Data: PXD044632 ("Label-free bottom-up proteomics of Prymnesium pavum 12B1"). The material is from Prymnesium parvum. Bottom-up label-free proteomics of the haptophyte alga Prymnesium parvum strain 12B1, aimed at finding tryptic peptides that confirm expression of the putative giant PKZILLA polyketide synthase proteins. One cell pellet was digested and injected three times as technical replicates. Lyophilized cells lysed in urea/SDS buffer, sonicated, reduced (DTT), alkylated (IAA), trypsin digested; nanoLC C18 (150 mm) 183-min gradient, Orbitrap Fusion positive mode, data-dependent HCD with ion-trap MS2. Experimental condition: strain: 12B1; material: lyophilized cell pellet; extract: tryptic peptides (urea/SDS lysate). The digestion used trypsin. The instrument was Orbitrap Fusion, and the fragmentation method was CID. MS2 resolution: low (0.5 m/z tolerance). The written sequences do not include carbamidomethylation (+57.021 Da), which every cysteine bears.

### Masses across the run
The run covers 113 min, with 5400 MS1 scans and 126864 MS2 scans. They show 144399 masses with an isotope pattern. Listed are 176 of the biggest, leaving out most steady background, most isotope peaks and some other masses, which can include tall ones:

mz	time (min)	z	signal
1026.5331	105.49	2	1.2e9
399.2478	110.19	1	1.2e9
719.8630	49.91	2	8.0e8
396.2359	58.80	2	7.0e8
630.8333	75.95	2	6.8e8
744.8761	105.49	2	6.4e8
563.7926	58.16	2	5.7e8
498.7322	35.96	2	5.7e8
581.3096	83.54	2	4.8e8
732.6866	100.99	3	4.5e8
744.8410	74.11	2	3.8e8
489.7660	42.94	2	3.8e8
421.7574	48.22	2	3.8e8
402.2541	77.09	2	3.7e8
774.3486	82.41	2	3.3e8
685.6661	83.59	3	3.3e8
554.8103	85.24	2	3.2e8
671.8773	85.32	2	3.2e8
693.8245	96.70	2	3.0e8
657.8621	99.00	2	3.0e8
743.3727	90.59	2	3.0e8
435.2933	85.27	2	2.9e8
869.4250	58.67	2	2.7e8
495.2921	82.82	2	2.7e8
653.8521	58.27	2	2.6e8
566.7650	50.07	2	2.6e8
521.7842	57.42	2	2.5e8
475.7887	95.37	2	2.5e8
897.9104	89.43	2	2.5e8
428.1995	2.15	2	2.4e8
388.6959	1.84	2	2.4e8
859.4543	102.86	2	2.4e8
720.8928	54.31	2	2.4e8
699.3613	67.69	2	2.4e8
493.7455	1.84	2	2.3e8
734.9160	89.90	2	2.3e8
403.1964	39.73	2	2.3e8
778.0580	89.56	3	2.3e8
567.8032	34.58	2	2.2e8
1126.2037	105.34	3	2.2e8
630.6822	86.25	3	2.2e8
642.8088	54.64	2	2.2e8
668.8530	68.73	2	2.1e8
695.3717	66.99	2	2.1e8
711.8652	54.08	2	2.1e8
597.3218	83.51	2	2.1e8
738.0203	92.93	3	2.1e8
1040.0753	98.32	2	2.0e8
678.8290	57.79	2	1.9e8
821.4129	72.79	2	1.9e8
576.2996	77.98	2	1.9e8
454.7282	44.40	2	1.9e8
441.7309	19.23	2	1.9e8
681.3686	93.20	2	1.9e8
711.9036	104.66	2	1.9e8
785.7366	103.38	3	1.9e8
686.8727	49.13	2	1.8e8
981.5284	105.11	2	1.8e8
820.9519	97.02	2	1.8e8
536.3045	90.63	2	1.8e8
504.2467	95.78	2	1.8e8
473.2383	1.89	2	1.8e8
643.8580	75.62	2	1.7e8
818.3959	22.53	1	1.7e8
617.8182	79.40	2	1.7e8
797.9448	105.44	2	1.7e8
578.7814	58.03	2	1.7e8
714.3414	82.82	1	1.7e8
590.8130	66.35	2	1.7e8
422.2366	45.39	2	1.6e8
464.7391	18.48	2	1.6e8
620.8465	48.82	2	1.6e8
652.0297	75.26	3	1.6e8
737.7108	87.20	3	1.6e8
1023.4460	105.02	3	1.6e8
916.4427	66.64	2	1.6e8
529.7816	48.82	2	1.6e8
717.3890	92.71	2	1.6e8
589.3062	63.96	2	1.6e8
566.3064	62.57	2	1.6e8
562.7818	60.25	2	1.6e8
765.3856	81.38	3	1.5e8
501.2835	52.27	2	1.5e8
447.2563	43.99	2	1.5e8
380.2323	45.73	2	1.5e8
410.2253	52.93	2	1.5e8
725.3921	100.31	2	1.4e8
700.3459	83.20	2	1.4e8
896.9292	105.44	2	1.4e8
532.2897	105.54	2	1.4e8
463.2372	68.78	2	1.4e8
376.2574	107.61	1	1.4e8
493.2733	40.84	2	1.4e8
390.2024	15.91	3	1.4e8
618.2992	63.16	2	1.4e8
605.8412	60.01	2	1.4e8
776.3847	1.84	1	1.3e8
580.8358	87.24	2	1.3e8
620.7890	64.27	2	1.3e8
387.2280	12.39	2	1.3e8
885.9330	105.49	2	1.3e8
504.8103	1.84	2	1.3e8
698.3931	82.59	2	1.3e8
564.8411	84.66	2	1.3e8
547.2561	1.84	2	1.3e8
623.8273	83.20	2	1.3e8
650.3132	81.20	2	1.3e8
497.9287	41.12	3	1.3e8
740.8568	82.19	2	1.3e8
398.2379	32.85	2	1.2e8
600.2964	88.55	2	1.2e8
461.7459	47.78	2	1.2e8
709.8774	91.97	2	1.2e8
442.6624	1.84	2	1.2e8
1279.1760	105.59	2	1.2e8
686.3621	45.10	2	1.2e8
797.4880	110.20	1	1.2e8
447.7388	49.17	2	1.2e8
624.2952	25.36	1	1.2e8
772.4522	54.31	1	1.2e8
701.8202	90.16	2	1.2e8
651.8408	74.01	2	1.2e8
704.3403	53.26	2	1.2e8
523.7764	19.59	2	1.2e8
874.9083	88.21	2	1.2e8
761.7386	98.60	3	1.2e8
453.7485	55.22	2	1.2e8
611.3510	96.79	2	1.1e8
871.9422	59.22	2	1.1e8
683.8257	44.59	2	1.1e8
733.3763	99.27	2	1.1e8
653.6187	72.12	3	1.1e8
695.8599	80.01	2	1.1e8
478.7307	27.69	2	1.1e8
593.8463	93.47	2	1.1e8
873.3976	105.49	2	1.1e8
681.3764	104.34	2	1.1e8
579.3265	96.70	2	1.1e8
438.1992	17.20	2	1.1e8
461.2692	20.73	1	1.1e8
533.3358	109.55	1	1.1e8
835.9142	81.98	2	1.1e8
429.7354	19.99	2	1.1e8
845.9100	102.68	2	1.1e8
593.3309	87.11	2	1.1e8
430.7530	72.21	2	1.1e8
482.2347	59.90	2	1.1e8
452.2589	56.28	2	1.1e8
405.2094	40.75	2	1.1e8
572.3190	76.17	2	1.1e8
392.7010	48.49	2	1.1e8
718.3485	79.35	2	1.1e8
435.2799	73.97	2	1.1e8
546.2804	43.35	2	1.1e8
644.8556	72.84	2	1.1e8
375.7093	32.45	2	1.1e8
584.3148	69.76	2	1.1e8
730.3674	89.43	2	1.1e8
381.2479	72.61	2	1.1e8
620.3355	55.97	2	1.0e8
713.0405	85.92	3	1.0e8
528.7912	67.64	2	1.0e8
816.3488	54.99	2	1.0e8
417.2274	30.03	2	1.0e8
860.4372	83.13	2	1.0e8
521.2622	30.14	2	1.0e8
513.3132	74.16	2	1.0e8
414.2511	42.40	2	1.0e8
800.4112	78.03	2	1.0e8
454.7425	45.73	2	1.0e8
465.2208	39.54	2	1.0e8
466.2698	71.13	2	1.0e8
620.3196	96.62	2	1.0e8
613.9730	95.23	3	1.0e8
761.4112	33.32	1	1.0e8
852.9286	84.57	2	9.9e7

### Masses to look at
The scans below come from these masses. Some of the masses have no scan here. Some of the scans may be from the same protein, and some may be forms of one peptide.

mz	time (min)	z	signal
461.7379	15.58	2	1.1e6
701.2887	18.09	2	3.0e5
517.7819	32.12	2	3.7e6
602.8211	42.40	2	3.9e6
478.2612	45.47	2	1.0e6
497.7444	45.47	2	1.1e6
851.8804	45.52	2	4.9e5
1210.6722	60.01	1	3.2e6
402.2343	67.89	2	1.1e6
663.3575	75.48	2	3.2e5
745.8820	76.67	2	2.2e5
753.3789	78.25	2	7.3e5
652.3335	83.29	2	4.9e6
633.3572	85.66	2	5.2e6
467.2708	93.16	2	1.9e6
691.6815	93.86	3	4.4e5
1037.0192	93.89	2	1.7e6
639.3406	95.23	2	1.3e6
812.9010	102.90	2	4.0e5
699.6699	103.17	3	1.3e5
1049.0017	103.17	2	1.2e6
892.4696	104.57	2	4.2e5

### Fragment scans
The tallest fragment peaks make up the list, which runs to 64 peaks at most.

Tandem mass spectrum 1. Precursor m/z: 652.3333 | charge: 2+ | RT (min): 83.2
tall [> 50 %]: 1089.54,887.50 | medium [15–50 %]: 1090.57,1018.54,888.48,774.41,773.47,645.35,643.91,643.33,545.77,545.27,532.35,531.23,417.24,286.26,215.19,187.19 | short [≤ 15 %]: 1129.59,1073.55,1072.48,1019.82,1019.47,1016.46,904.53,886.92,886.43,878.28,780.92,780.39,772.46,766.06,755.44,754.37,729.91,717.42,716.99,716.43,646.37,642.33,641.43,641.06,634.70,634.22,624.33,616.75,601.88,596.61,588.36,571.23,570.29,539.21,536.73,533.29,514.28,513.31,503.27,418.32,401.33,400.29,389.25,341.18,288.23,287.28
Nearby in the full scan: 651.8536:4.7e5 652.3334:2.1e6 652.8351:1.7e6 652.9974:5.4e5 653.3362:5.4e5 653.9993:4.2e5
Proposed peptides:
* TIAMNGALDELR: 0.99
Fragment matches:
- a2, 187.19
- b2, 215.19
- b3, 286.26
- y2, 288.23
- a4, 389.25
- y3-NH3, 400.29
- y3 or b4, 417.24
- a5, 503.27
- b5-H2O, 513.31
- b5-NH3 or y4-H2O, 514.28
- b5, 531.23
- y4, 532.35
- y4 13C, 533.29
- y10 2+, 545.27
- b6-H2O, 570.29
- b6-NH3, 571.23
- b6, 588.36
- y11 2+, 601.88
- b7-H2O, 641.43
- b7-NH3, 642.33
- p-H2O 2+, 643.33
- y5, 645.35
- y5 13C, 646.37
- y6, 716.43
- b8-H2O, 754.37
- b8, 772.46
- y7, 773.47
- y7 13C, 774.41
- y8, 887.50
- y8 13C, 888.48
- b10, 1016.46
- y9, 1018.54
- y9 13C, 1019.47
- y10-NH3, 1072.48
- y10-NH3 13C, 1073.55
- y10, 1089.54
- y10 13C, 1090.57
- b11, 1129.59

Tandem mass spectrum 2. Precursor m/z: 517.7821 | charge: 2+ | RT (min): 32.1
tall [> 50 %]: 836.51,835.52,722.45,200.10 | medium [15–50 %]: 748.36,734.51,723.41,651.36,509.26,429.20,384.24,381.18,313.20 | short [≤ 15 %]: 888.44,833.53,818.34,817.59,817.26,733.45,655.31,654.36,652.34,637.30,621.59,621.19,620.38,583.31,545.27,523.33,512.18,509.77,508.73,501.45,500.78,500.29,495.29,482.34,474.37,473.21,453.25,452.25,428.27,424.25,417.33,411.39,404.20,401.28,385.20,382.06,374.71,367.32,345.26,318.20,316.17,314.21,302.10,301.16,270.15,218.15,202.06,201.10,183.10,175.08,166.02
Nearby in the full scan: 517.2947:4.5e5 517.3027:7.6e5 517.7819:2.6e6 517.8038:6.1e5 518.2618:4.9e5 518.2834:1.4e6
Proposed peptides:
* AQLAQAAYAK: 0.99
Fragment matches:
- b2-NH3, 183.10
- b2, 200.10
- y2, 218.15
- b3, 313.20
- b4-NH3, 367.32
- y3, 381.18
- y3 13C, 382.06
- b4, 384.24
- b4 13C, 385.20
- y4, 452.25
- y4 13C, 453.25
- b5-NH3, 495.29
- p-NH3 2+, 509.77
- y5, 523.33
- b6, 583.31
- b7-NH3, 637.30
- y6, 651.36
- y6 13C, 652.34
- b7, 654.36
- b7 13C, 655.31
- y7, 722.45
- y7 13C, 723.41
- y8, 835.52
- y8 13C, 836.51
- b9, 888.44

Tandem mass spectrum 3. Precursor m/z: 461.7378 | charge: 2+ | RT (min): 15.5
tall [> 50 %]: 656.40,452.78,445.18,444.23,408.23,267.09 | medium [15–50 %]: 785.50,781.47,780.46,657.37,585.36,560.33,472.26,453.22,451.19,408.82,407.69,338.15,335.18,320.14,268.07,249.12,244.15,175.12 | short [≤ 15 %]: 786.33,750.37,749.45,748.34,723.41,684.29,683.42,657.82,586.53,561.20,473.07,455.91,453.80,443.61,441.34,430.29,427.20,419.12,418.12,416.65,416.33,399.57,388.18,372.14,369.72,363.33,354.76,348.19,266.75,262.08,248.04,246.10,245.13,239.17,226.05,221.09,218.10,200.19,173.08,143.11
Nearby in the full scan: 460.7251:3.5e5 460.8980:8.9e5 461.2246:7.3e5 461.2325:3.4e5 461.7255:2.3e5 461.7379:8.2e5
Proposed peptides:
* HEALPAER: 0.99
Fragment matches:
- y1, 175.12
- a2, 239.17
- b2-H2O, 249.12
- b2, 267.09
- b3-H2O, 320.14
- b3, 338.15
- b4, 451.19
- p-H2O 2+, 452.78
- y4, 472.26
- y4 13C, 473.07
- y5, 585.36
- y5 13C, 586.53
- y6, 656.40
- y6 13C, 657.37
- b7, 748.34
- y7, 785.50
- y7 13C, 786.33

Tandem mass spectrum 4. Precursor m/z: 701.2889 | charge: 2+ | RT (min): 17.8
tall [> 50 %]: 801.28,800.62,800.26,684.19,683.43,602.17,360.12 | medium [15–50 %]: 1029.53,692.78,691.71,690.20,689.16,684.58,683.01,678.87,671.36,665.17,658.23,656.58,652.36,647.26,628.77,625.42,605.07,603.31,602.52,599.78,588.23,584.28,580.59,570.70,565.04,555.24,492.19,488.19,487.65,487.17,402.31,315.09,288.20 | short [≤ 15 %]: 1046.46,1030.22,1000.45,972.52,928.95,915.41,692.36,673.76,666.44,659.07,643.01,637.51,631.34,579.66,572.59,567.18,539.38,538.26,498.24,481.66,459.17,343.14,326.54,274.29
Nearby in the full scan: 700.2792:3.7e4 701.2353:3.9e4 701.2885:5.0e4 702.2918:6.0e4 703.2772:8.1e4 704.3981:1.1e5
Proposed peptides:
* AGEDGGDPDGESPAK: 0.99
Fragment matches:
- y3, 315.09
- y4, 402.31
- a6, 459.17
- b6, 487.17
- b7-H2O, 584.28
- y6, 588.23
- b7, 602.17
- y13 2+, 637.51
- p-H2O 2+, 692.36
- y8, 800.62
- y9, 915.41
- y10, 972.52
- b11, 1000.45
- y11, 1029.53

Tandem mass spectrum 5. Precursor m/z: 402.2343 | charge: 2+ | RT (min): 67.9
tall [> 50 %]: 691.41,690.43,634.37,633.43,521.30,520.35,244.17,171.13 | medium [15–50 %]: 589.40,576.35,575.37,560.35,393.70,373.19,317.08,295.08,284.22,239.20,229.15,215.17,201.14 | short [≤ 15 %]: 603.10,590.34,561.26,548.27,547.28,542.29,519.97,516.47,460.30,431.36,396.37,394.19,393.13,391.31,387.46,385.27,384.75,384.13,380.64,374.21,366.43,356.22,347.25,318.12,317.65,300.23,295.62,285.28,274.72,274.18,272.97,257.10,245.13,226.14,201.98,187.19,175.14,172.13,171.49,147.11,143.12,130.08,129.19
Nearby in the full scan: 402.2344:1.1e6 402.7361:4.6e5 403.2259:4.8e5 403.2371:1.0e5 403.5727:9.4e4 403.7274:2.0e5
Proposed peptides:
* LGLFEPK: 0.99
Fragment matches:
- y1-H2O, 129.19
- y1-NH3, 130.08
- a2, 143.12
- y1, 147.11
- b2, 171.13
- y2-H2O, 226.14
- y2, 244.17
- b3, 284.22
- y3-NH3, 356.22
- y3, 373.19
- y3 13C, 374.21
- p-H2O 2+, 393.13
- b4, 431.36
- y4, 520.35
- b5-H2O, 542.29
- b5, 560.35
- b5 13C, 561.26
- y5, 633.43
- y6, 690.43
- y6 13C, 691.41

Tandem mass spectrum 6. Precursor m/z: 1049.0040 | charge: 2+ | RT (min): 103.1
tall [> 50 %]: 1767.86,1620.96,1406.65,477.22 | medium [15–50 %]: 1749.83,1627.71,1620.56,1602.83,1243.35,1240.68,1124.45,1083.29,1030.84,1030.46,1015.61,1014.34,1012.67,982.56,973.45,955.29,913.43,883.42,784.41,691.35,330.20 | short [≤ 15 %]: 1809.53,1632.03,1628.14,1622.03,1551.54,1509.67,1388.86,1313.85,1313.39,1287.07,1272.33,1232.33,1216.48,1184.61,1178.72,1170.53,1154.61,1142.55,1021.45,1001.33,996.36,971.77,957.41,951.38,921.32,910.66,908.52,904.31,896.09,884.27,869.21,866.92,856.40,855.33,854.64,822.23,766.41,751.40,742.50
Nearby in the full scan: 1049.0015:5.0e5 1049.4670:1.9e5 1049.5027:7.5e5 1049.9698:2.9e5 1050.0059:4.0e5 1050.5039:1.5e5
Proposed peptides:
* AIDGISQVETQTYTLM[Oxidation]PVD: 0.99
Fragment matches:
- y3, 330.20
- y4, 477.22
- y6, 691.35
- b8-H2O, 766.41
- b8, 784.41
- b9, 913.43
- y8, 955.29
- b10-H2O, 996.36
- b10, 1014.34
- y9, 1083.29
- b11-H2O, 1124.45
- b11, 1142.55
- y10, 1184.61
- y11, 1313.39
- b13, 1406.65
- b15-H2O, 1602.83
- b15, 1620.96
- b15 13C, 1622.03
- y14, 1627.71
- b16-H2O, 1749.83
- b16, 1767.86

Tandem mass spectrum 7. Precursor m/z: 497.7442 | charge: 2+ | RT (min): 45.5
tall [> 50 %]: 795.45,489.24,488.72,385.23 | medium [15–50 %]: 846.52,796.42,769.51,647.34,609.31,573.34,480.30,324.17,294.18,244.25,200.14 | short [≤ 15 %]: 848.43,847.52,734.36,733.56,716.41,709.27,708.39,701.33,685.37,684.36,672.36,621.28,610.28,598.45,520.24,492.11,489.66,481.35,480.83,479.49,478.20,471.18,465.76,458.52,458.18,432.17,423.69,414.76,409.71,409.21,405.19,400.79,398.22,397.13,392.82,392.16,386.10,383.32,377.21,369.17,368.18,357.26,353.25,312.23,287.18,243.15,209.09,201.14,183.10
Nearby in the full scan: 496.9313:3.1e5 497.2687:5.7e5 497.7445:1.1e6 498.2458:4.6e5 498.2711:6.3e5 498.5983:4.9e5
Proposed peptides:
* AQSVLSDM[Oxidation]K: 0.99
Fragment matches:
- b2-NH3, 183.10
- b2, 200.14
- b3, 287.18
- y2, 294.18
- b4-H2O, 368.18
- y3-NH3, 392.16
- y3, 409.21
- y4-H2O, 478.20
- p-H2O 2+, 489.24
- y5, 609.31
- y5 13C, 610.28
- b7-NH3, 684.36
- b7, 701.33
- y6, 708.39
- y6 13C, 709.27
- y7, 795.45
- y7 13C, 796.42

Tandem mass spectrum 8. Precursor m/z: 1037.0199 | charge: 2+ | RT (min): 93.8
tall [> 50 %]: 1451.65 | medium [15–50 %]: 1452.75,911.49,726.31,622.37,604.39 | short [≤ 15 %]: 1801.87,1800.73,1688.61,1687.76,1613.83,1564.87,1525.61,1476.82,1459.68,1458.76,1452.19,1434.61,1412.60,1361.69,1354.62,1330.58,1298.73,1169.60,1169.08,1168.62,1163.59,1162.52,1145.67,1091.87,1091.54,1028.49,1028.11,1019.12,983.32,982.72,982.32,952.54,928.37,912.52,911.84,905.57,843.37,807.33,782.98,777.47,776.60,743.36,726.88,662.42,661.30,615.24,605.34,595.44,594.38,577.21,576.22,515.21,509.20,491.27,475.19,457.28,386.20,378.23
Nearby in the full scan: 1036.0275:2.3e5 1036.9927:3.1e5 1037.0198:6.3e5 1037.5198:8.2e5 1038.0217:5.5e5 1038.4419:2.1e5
Proposed peptides:
* FFTLLPGEGEAPAQTQPNR: 0.99
Fragment matches:
- b3-H2O, 378.23
- y3, 386.20
- b4-H2O, 491.27
- b4, 509.20
- a5, 594.38
- b5-H2O, 604.39
- b5-H2O 13C, 605.34
- y5, 615.24
- b5, 622.37
- y6-NH3 or y14 2+, 726.31
- y6, 743.36
- b7, 776.60
- b7 13C, 777.47
- y15 2+, 782.98
- b8, 905.57
- y8, 911.49
- y9, 982.72
- p-H2O 2+, 1028.11
- b10, 1091.54
- b11, 1162.52
- b11 13C, 1163.59
- y11, 1168.62
- b13, 1330.58
- y13, 1354.62
- y14-NH3, 1434.61
- y14, 1451.65
- b14, 1458.76
- y15, 1564.87
- b16, 1687.76
- b16 13C, 1688.61

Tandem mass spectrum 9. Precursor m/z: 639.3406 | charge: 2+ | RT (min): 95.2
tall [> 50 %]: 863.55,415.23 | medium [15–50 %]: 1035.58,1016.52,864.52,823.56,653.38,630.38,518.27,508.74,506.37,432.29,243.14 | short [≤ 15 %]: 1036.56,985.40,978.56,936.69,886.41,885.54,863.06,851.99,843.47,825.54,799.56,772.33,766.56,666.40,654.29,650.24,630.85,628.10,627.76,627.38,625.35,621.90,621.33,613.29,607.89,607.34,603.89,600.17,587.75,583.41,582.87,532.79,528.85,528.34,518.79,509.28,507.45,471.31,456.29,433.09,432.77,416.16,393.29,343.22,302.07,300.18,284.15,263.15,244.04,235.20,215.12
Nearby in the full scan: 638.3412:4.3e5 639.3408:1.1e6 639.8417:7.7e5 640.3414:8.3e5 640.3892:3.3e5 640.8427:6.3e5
Proposed peptides: none found

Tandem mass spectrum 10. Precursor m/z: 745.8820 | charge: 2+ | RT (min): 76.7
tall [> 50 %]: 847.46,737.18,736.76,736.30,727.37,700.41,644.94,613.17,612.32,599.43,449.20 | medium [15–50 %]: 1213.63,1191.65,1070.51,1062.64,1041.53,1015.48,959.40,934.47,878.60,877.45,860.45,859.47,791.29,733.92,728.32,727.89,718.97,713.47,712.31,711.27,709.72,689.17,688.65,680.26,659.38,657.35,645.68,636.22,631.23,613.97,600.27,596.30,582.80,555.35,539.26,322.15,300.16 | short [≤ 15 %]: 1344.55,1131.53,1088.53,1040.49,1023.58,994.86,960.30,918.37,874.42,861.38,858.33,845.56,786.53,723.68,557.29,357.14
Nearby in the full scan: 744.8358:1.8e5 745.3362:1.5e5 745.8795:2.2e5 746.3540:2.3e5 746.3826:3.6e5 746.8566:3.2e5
Proposed peptides:
* IWEQSFTPAAAAAK: 0.99
Fragment matches:
- b2, 300.16
- b4-H2O, 539.26
- b4, 557.29
- y12 2+, 596.30
- y7, 599.43
- y7 13C, 600.27
- y8, 700.41
- p-H2O 2+, 736.76
- b6, 791.29
- y9, 847.46
- b7-H2O, 874.42
- y10, 934.47
- y11, 1062.64
- b10, 1131.53
- y12, 1191.65
- b13, 1344.55

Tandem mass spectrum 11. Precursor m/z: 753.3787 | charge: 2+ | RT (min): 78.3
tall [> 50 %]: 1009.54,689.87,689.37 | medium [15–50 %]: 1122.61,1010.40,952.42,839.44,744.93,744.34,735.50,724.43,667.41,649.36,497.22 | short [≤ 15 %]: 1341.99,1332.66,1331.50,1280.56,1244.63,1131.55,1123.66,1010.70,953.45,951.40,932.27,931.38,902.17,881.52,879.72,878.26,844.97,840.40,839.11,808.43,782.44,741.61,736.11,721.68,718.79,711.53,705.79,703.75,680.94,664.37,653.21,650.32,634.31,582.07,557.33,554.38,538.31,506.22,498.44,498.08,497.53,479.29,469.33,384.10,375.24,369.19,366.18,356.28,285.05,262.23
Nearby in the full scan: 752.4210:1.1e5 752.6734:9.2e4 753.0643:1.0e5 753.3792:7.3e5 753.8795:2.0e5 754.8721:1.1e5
Proposed peptides:
* GAPSAIGIDGEYISR: 0.99
Fragment matches:
- y2, 262.23
- a5, 356.28
- b5-H2O, 366.18
- y3, 375.24
- b5, 384.10
- a6, 469.33
- b6-H2O, 479.29
- b6, 497.22
- y4, 538.31
- b7, 554.38
- b8-H2O or y5-H2O, 649.36
- y5 or b8, 667.41
- y13 2+, 689.37
- y6, 724.43
- p-H2O 2+, 744.34
- b9, 782.44
- y7, 839.44
- y7 13C, 840.40
- y8, 952.42
- y8 13C, 953.45
- y9, 1009.54
- y9 13C, 1010.40
- y10, 1122.61
- y10 13C, 1123.66
- b12, 1131.55
- b13, 1244.63
- y12, 1280.56

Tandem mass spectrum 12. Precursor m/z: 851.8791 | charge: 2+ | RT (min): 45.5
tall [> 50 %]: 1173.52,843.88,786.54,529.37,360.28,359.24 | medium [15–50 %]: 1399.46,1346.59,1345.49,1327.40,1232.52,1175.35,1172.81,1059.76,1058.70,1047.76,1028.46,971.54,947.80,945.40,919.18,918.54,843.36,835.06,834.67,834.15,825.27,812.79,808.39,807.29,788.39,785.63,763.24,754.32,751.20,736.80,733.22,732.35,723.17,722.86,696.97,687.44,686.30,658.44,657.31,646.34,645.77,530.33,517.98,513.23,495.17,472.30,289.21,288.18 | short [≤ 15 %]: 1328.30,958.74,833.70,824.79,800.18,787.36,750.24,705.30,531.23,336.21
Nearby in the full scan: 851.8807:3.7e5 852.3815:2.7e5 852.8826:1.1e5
Proposed peptides:
* GGDDGEDSGQQQGIALR: 0.99
Fragment matches:
- y2, 288.18
- y3, 359.24
- y4, 472.30
- b6-H2O, 513.23
- y5, 529.37
- b7, 646.34
- y6, 657.31
- b8, 733.22
- y7, 785.63

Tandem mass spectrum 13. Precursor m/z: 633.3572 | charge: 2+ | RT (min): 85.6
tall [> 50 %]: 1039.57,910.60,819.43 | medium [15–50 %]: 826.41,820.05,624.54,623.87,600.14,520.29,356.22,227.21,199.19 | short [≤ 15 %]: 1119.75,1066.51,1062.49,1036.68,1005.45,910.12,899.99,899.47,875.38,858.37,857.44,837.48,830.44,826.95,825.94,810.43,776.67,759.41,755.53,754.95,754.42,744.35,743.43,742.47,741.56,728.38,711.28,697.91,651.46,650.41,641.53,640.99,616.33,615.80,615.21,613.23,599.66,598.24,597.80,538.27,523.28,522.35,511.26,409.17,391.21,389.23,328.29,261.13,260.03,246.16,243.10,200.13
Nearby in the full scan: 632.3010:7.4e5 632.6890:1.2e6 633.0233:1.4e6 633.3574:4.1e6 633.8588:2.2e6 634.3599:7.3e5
Proposed peptides:
* LIEPYQIYVK: 0.99
Fragment matches:
- a2, 199.19
- b2, 227.21
- y2, 246.16
- a3, 328.29
- b3, 356.22
- y3-H2O, 391.21
- y3, 409.17
- y8-H2O 2+, 511.26
- y8 2+, 520.29
- y4, 522.35
- y4 13C, 523.28
- b5-H2O, 598.24
- p-H2O 2+, 624.54
- y5, 650.41
- b7, 857.44
- y7, 910.60
- y8, 1039.57
- b9, 1119.75

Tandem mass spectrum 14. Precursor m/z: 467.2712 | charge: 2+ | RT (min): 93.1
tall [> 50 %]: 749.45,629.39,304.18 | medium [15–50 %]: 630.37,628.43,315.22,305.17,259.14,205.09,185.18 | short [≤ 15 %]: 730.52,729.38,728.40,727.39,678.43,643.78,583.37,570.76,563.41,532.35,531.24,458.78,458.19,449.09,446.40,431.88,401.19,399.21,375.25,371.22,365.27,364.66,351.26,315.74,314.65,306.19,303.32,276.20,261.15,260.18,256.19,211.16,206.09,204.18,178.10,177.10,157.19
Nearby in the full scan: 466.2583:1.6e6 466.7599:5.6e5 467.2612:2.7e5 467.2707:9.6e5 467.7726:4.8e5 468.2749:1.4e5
Proposed peptides:
* ALADVLFGK: 0.99
Fragment matches:
- a2, 157.19
- b2, 185.18
- y2, 204.18
- b3, 256.19
- y3, 351.26
- b4, 371.22
- y5, 563.41
- b6, 583.37
- y6, 678.43
- b7, 730.52
- y7, 749.45

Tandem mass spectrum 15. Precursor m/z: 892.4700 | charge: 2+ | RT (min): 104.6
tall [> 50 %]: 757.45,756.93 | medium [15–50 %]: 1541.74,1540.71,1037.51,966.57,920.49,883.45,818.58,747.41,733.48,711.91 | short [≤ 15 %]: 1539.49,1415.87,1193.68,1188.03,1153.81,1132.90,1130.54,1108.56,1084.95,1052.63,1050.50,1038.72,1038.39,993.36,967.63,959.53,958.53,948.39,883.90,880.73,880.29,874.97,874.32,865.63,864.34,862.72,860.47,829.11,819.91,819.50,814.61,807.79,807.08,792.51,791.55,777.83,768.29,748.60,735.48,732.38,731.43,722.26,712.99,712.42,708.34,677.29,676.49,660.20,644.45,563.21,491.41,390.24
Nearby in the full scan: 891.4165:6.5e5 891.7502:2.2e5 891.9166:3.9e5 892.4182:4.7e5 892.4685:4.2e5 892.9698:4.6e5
Proposed peptides:
* VGDPPPLAAPSFM[Oxidation]SILR: 0.95
Fragment matches:
- b6, 563.21
- b7, 676.49
- y13 2+, 708.34
- b8, 747.41
- b8 13C, 748.60
- y14 2+, 756.93
- y15 2+, 814.61
- b9, 818.58
- b9 13C, 819.50
- p-H2O 2+, 883.45
- y8-H2O, 948.39
- y8, 966.57
- y8 13C, 967.63
- y9, 1037.51
- y9 13C, 1038.39
- y10, 1108.56
- y13, 1415.87

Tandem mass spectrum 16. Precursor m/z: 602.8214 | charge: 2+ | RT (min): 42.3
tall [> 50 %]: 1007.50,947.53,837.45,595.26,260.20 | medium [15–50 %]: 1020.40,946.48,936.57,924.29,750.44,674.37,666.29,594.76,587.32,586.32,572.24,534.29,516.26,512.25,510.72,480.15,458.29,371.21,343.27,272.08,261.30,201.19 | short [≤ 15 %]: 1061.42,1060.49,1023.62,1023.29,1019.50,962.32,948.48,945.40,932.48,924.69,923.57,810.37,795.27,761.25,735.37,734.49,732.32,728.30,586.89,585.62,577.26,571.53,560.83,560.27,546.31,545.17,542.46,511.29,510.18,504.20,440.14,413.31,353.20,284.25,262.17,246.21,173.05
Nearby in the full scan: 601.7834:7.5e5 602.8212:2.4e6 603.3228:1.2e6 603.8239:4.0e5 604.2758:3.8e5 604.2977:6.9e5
Proposed peptides: unidentified

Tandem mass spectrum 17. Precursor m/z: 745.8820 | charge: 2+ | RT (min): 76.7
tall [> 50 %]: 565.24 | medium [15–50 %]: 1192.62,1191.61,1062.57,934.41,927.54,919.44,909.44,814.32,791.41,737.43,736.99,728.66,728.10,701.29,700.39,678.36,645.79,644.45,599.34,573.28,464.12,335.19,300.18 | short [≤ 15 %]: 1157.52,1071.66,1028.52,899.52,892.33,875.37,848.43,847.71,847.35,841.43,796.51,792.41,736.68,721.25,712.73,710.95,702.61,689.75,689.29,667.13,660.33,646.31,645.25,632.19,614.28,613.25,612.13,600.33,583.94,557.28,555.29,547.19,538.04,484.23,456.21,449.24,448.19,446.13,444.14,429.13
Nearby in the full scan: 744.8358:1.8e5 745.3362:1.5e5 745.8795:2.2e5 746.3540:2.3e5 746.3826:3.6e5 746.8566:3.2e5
Same precursor as scan 10 and at about the same time. Shared peaks include that scan's b4, b6, y7, y8, y9, y10, y11 and y12.
Proposed peptides:
* IWEQSFTPAAAAAK: 0.99
Fragment matches:
- b2, 300.18
- b3, 429.13
- y6-H2O, 484.23
- b4, 557.28
- y7, 599.34
- y7 13C, 600.33
- b5, 644.45
- b5 13C, 645.25
- y13 2+, 689.29
- y8, 700.39
- y8 13C, 701.29
- p-H2O 2+, 736.99
- b6, 791.41
- b6 13C, 792.41
- y9, 847.35
- b7-NH3, 875.37
- b7, 892.33
- y10, 934.41
- y11, 1062.57
- y12, 1191.61
- y12 13C, 1192.62

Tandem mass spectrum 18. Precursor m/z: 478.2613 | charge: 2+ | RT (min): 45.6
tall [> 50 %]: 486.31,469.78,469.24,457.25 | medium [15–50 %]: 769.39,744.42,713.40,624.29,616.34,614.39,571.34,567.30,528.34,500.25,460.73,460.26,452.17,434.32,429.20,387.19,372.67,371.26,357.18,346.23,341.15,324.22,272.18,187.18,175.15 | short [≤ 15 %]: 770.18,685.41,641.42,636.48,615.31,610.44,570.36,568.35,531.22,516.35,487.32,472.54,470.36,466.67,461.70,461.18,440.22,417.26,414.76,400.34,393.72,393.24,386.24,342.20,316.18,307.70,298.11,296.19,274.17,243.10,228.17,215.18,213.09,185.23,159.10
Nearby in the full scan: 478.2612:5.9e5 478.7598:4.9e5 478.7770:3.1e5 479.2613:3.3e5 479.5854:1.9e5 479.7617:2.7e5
Proposed peptides:
* ELVQDPVR: 0.95
Fragment matches:
- y1, 175.15
- a2, 215.18
- b2, 243.10
- y2, 274.17
- y5 2+, 307.70
- b3-H2O, 324.22
- b3, 342.20
- y6 2+, 357.18
- y3, 371.26
- p-H2O 2+, 469.24
- y4, 486.31
- y4 13C, 487.32
- b5-H2O, 567.30
- y5, 614.39
- y5 13C, 615.31
- y6, 713.40

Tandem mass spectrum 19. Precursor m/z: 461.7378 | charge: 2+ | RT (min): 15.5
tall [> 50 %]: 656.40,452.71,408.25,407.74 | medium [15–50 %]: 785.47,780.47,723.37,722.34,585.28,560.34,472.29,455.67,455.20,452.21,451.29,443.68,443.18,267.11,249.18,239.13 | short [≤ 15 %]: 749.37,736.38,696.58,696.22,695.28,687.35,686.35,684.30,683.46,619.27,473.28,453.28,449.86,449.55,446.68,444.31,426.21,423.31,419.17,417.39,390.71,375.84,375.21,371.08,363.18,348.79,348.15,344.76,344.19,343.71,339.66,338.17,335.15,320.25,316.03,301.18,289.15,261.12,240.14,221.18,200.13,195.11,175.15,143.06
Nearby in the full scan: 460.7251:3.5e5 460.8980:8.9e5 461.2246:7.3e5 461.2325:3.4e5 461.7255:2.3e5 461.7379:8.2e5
Same precursor as scan 3 and at about the same time. Recurring here: scan 3's b2, b3, b4, y1, y4, y5, y6 and y7.
Proposed peptides:
* HEALPAER: 0.99
Fragment matches:
- y1, 175.15
- a2, 239.13
- b2-H2O, 249.18
- b2, 267.11
- b3-H2O, 320.25
- b3, 338.17
- y3, 375.21
- b4, 451.29
- p-H2O 2+, 452.71
- y4, 472.29
- y4 13C, 473.28
- y5, 585.28
- b6, 619.27
- y6, 656.40
- y7, 785.47

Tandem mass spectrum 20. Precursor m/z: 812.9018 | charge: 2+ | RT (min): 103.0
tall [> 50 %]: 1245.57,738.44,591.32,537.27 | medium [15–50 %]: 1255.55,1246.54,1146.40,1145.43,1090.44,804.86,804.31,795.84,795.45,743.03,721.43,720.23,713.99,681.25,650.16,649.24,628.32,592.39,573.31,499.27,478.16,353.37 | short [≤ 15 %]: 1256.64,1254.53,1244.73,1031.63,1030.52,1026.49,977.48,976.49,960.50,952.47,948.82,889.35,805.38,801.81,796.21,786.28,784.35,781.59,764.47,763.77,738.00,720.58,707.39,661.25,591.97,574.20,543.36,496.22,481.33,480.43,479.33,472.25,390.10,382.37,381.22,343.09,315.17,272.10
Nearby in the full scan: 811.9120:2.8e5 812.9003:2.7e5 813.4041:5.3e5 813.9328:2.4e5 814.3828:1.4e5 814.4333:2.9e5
Proposed peptides:
* VPAIVDAFYGGEMGAK: 0.90
Fragment matches:
- b4, 381.22
- b5 or y9 2+, 480.43
- y11 2+, 573.31
- y7, 649.24
- b8-H2O, 795.45
- b9, 976.49
- y10, 1030.52
- b11, 1090.44
- y11, 1145.43
- y12, 1244.73

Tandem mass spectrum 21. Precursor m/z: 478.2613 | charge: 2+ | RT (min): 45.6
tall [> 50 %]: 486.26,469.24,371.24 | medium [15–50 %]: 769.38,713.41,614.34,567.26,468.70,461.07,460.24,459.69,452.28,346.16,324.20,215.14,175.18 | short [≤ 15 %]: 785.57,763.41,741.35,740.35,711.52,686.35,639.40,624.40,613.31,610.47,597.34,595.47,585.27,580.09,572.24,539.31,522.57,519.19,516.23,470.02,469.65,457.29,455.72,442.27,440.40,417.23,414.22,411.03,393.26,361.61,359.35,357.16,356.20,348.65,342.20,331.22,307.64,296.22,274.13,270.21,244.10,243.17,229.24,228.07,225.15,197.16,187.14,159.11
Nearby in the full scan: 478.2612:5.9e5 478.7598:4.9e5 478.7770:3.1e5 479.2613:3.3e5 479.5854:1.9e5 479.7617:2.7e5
Same precursor as scan 18 and at about the same time. Recurring here: that scan's y1, y2, y3, y4, y5, y5 2+, y6 and y6 2+.
Proposed peptides:
* ELVQDPVR: 0.99
Fragment matches:
- y1, 175.18
- a2, 215.14
- b2-H2O, 225.15
- b2, 243.17
- y2, 274.13
- y5 2+, 307.64
- b3-H2O, 324.20
- b3, 342.20
- y6 2+, 357.16
- y3, 371.24
- a4, 442.27
- b4-H2O, 452.28
- p-H2O 2+, 469.24
- y4, 486.26
- b5-H2O, 567.26
- b5, 585.27
- y5-NH3, 597.34
- y5, 614.34
- y6, 713.41
- b7-H2O, 763.41

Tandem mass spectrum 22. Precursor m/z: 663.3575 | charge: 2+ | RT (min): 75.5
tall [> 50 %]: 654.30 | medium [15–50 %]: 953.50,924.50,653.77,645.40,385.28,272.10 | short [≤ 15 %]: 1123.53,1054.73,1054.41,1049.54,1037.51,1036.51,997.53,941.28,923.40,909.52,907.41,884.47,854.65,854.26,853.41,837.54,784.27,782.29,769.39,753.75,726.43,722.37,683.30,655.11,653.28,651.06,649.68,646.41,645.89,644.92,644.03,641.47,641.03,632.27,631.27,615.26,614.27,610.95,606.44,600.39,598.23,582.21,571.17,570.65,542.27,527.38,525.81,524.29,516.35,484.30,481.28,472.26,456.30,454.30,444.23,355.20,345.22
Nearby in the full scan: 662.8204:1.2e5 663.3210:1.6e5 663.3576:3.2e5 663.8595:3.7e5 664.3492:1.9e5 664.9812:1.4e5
Proposed peptides:
* QSILDNGAAAIPR: 0.99
Fragment matches:
- y2, 272.10
- y3, 385.28
- y4, 456.30
- y5, 527.38
- b6-H2O, 653.28
- p-H2O 2+, 654.30
- y8, 769.39
- b8-NH3, 782.29
- b9-NH3, 853.41
- b9-NH3 13C, 854.26
- y9, 884.47
- b10-H2O, 923.40
- b10-NH3, 924.50
- y10, 997.53
- b11-H2O, 1036.51
- b11-NH3, 1037.51
- b11, 1054.41

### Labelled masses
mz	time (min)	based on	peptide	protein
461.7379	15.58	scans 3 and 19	HEALPAER	CobW/HypB/UreG nucleotide-binding domain-containing protein (A0AB34JYS3)
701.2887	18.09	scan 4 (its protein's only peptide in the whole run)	AGEDGGDPDGESPAK	Neurotransmitter-gated ion-channel ligand-binding domain-containing protein (A0AB34JKH7) (rests on one peptide)
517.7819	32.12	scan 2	AQLAQAAYAK	Uncharacterized protein (A0AB34IZT4)
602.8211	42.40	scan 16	unknown	-
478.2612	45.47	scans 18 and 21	ELVQDPVR	dihydrolipoyllysine-residue succinyltransferase (A0AB34JNU8)
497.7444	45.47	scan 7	AQSVLSDM[Oxidation]K	Stress-response A/B barrel domain-containing protein (A0AB34JZ42)
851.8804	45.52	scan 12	GGDDGEDSGQQQGIALR	C3H1-type domain-containing protein (A0AB34K7Q1)
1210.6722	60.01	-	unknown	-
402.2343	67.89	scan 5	LGLFEPK	Fibronectin type III-like domain-containing protein (A0AB34JNX6)
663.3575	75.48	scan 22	QSILDNGAAAIPR	Fibronectin type III-like domain-containing protein (A0AB34JNX6)
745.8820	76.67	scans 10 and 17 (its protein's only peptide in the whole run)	IWEQSFTPAAAAAK	WDR5-like beta-propeller domain-containing protein (A0AB34J803) (rests on one peptide)
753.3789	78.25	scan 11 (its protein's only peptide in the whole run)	GAPSAIGIDGEYISR	DAGKc domain-containing protein (A0AB34J3G8) (rests on one peptide)
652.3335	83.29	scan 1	TIAMNGALDELR	Uncharacterized protein (A0AB34IZT4)
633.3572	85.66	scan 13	LIEPYQIYVK	Phospholipid scramblase (A0AB34J9T3)
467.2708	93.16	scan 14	ALADVLFGK	Fibronectin type III-like domain-containing protein (A0AB34JNX6)
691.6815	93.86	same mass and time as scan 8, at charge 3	FFTLLPGEGEAPAQTQPNR	dihydrolipoyllysine-residue succinyltransferase (A0AB34JNU8)
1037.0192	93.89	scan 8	FFTLLPGEGEAPAQTQPNR	dihydrolipoyllysine-residue succinyltransferase (A0AB34JNU8)
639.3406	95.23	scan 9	unknown	-
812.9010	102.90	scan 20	VPAIVDAFYGGEMGAK	Fibronectin type III-like domain-containing protein (A0AB34JNX6)
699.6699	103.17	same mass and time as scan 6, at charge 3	AIDGISQVETQTYTLM[Oxidation]PVD	Stress-response A/B barrel domain-containing protein (A0AB34JZ42)
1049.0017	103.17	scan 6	AIDGISQVETQTYTLM[Oxidation]PVD	Stress-response A/B barrel domain-containing protein (A0AB34JZ42)
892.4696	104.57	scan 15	VGDPPPLAAPSFM[Oxidation]SILR	Phospholipid scramblase (A0AB34J9T3)

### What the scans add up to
- Scans 1 and 2: 2 peptides of Uncharacterized protein (AB1Y20_006772, A0AB34IZT4). These scans cover residues 138-149 and 183-192 of its 219 residues.
- Scans 5, 14, 20 and 22: 4 peptides of Fibronectin type III-like domain-containing protein (AB1Y20_017613, A0AB34JNX6). These scans cover residues 54-66, 354-360 and 544-568 of its 753 residues.
- Scans 6 and 7: 2 peptides of Stress-response A/B barrel domain-containing protein (AB1Y20_008995, A0AB34JZ42). These scans cover residues 68-76 and 130-148 of its 148 residues.
- Scans 8, 18 and 21: 2 peptides of dihydrolipoyllysine-residue succinyltransferase (AB1Y20_018444, A0AB34JNU8). These scans cover residues 123-141 and 404-411 of its 416 residues.
- Scans 13 and 15: 2 peptides of Phospholipid scramblase (AB1Y20_002698, A0AB34J9T3). These scans cover residues 52-61 and 128-144 of its 144 residues.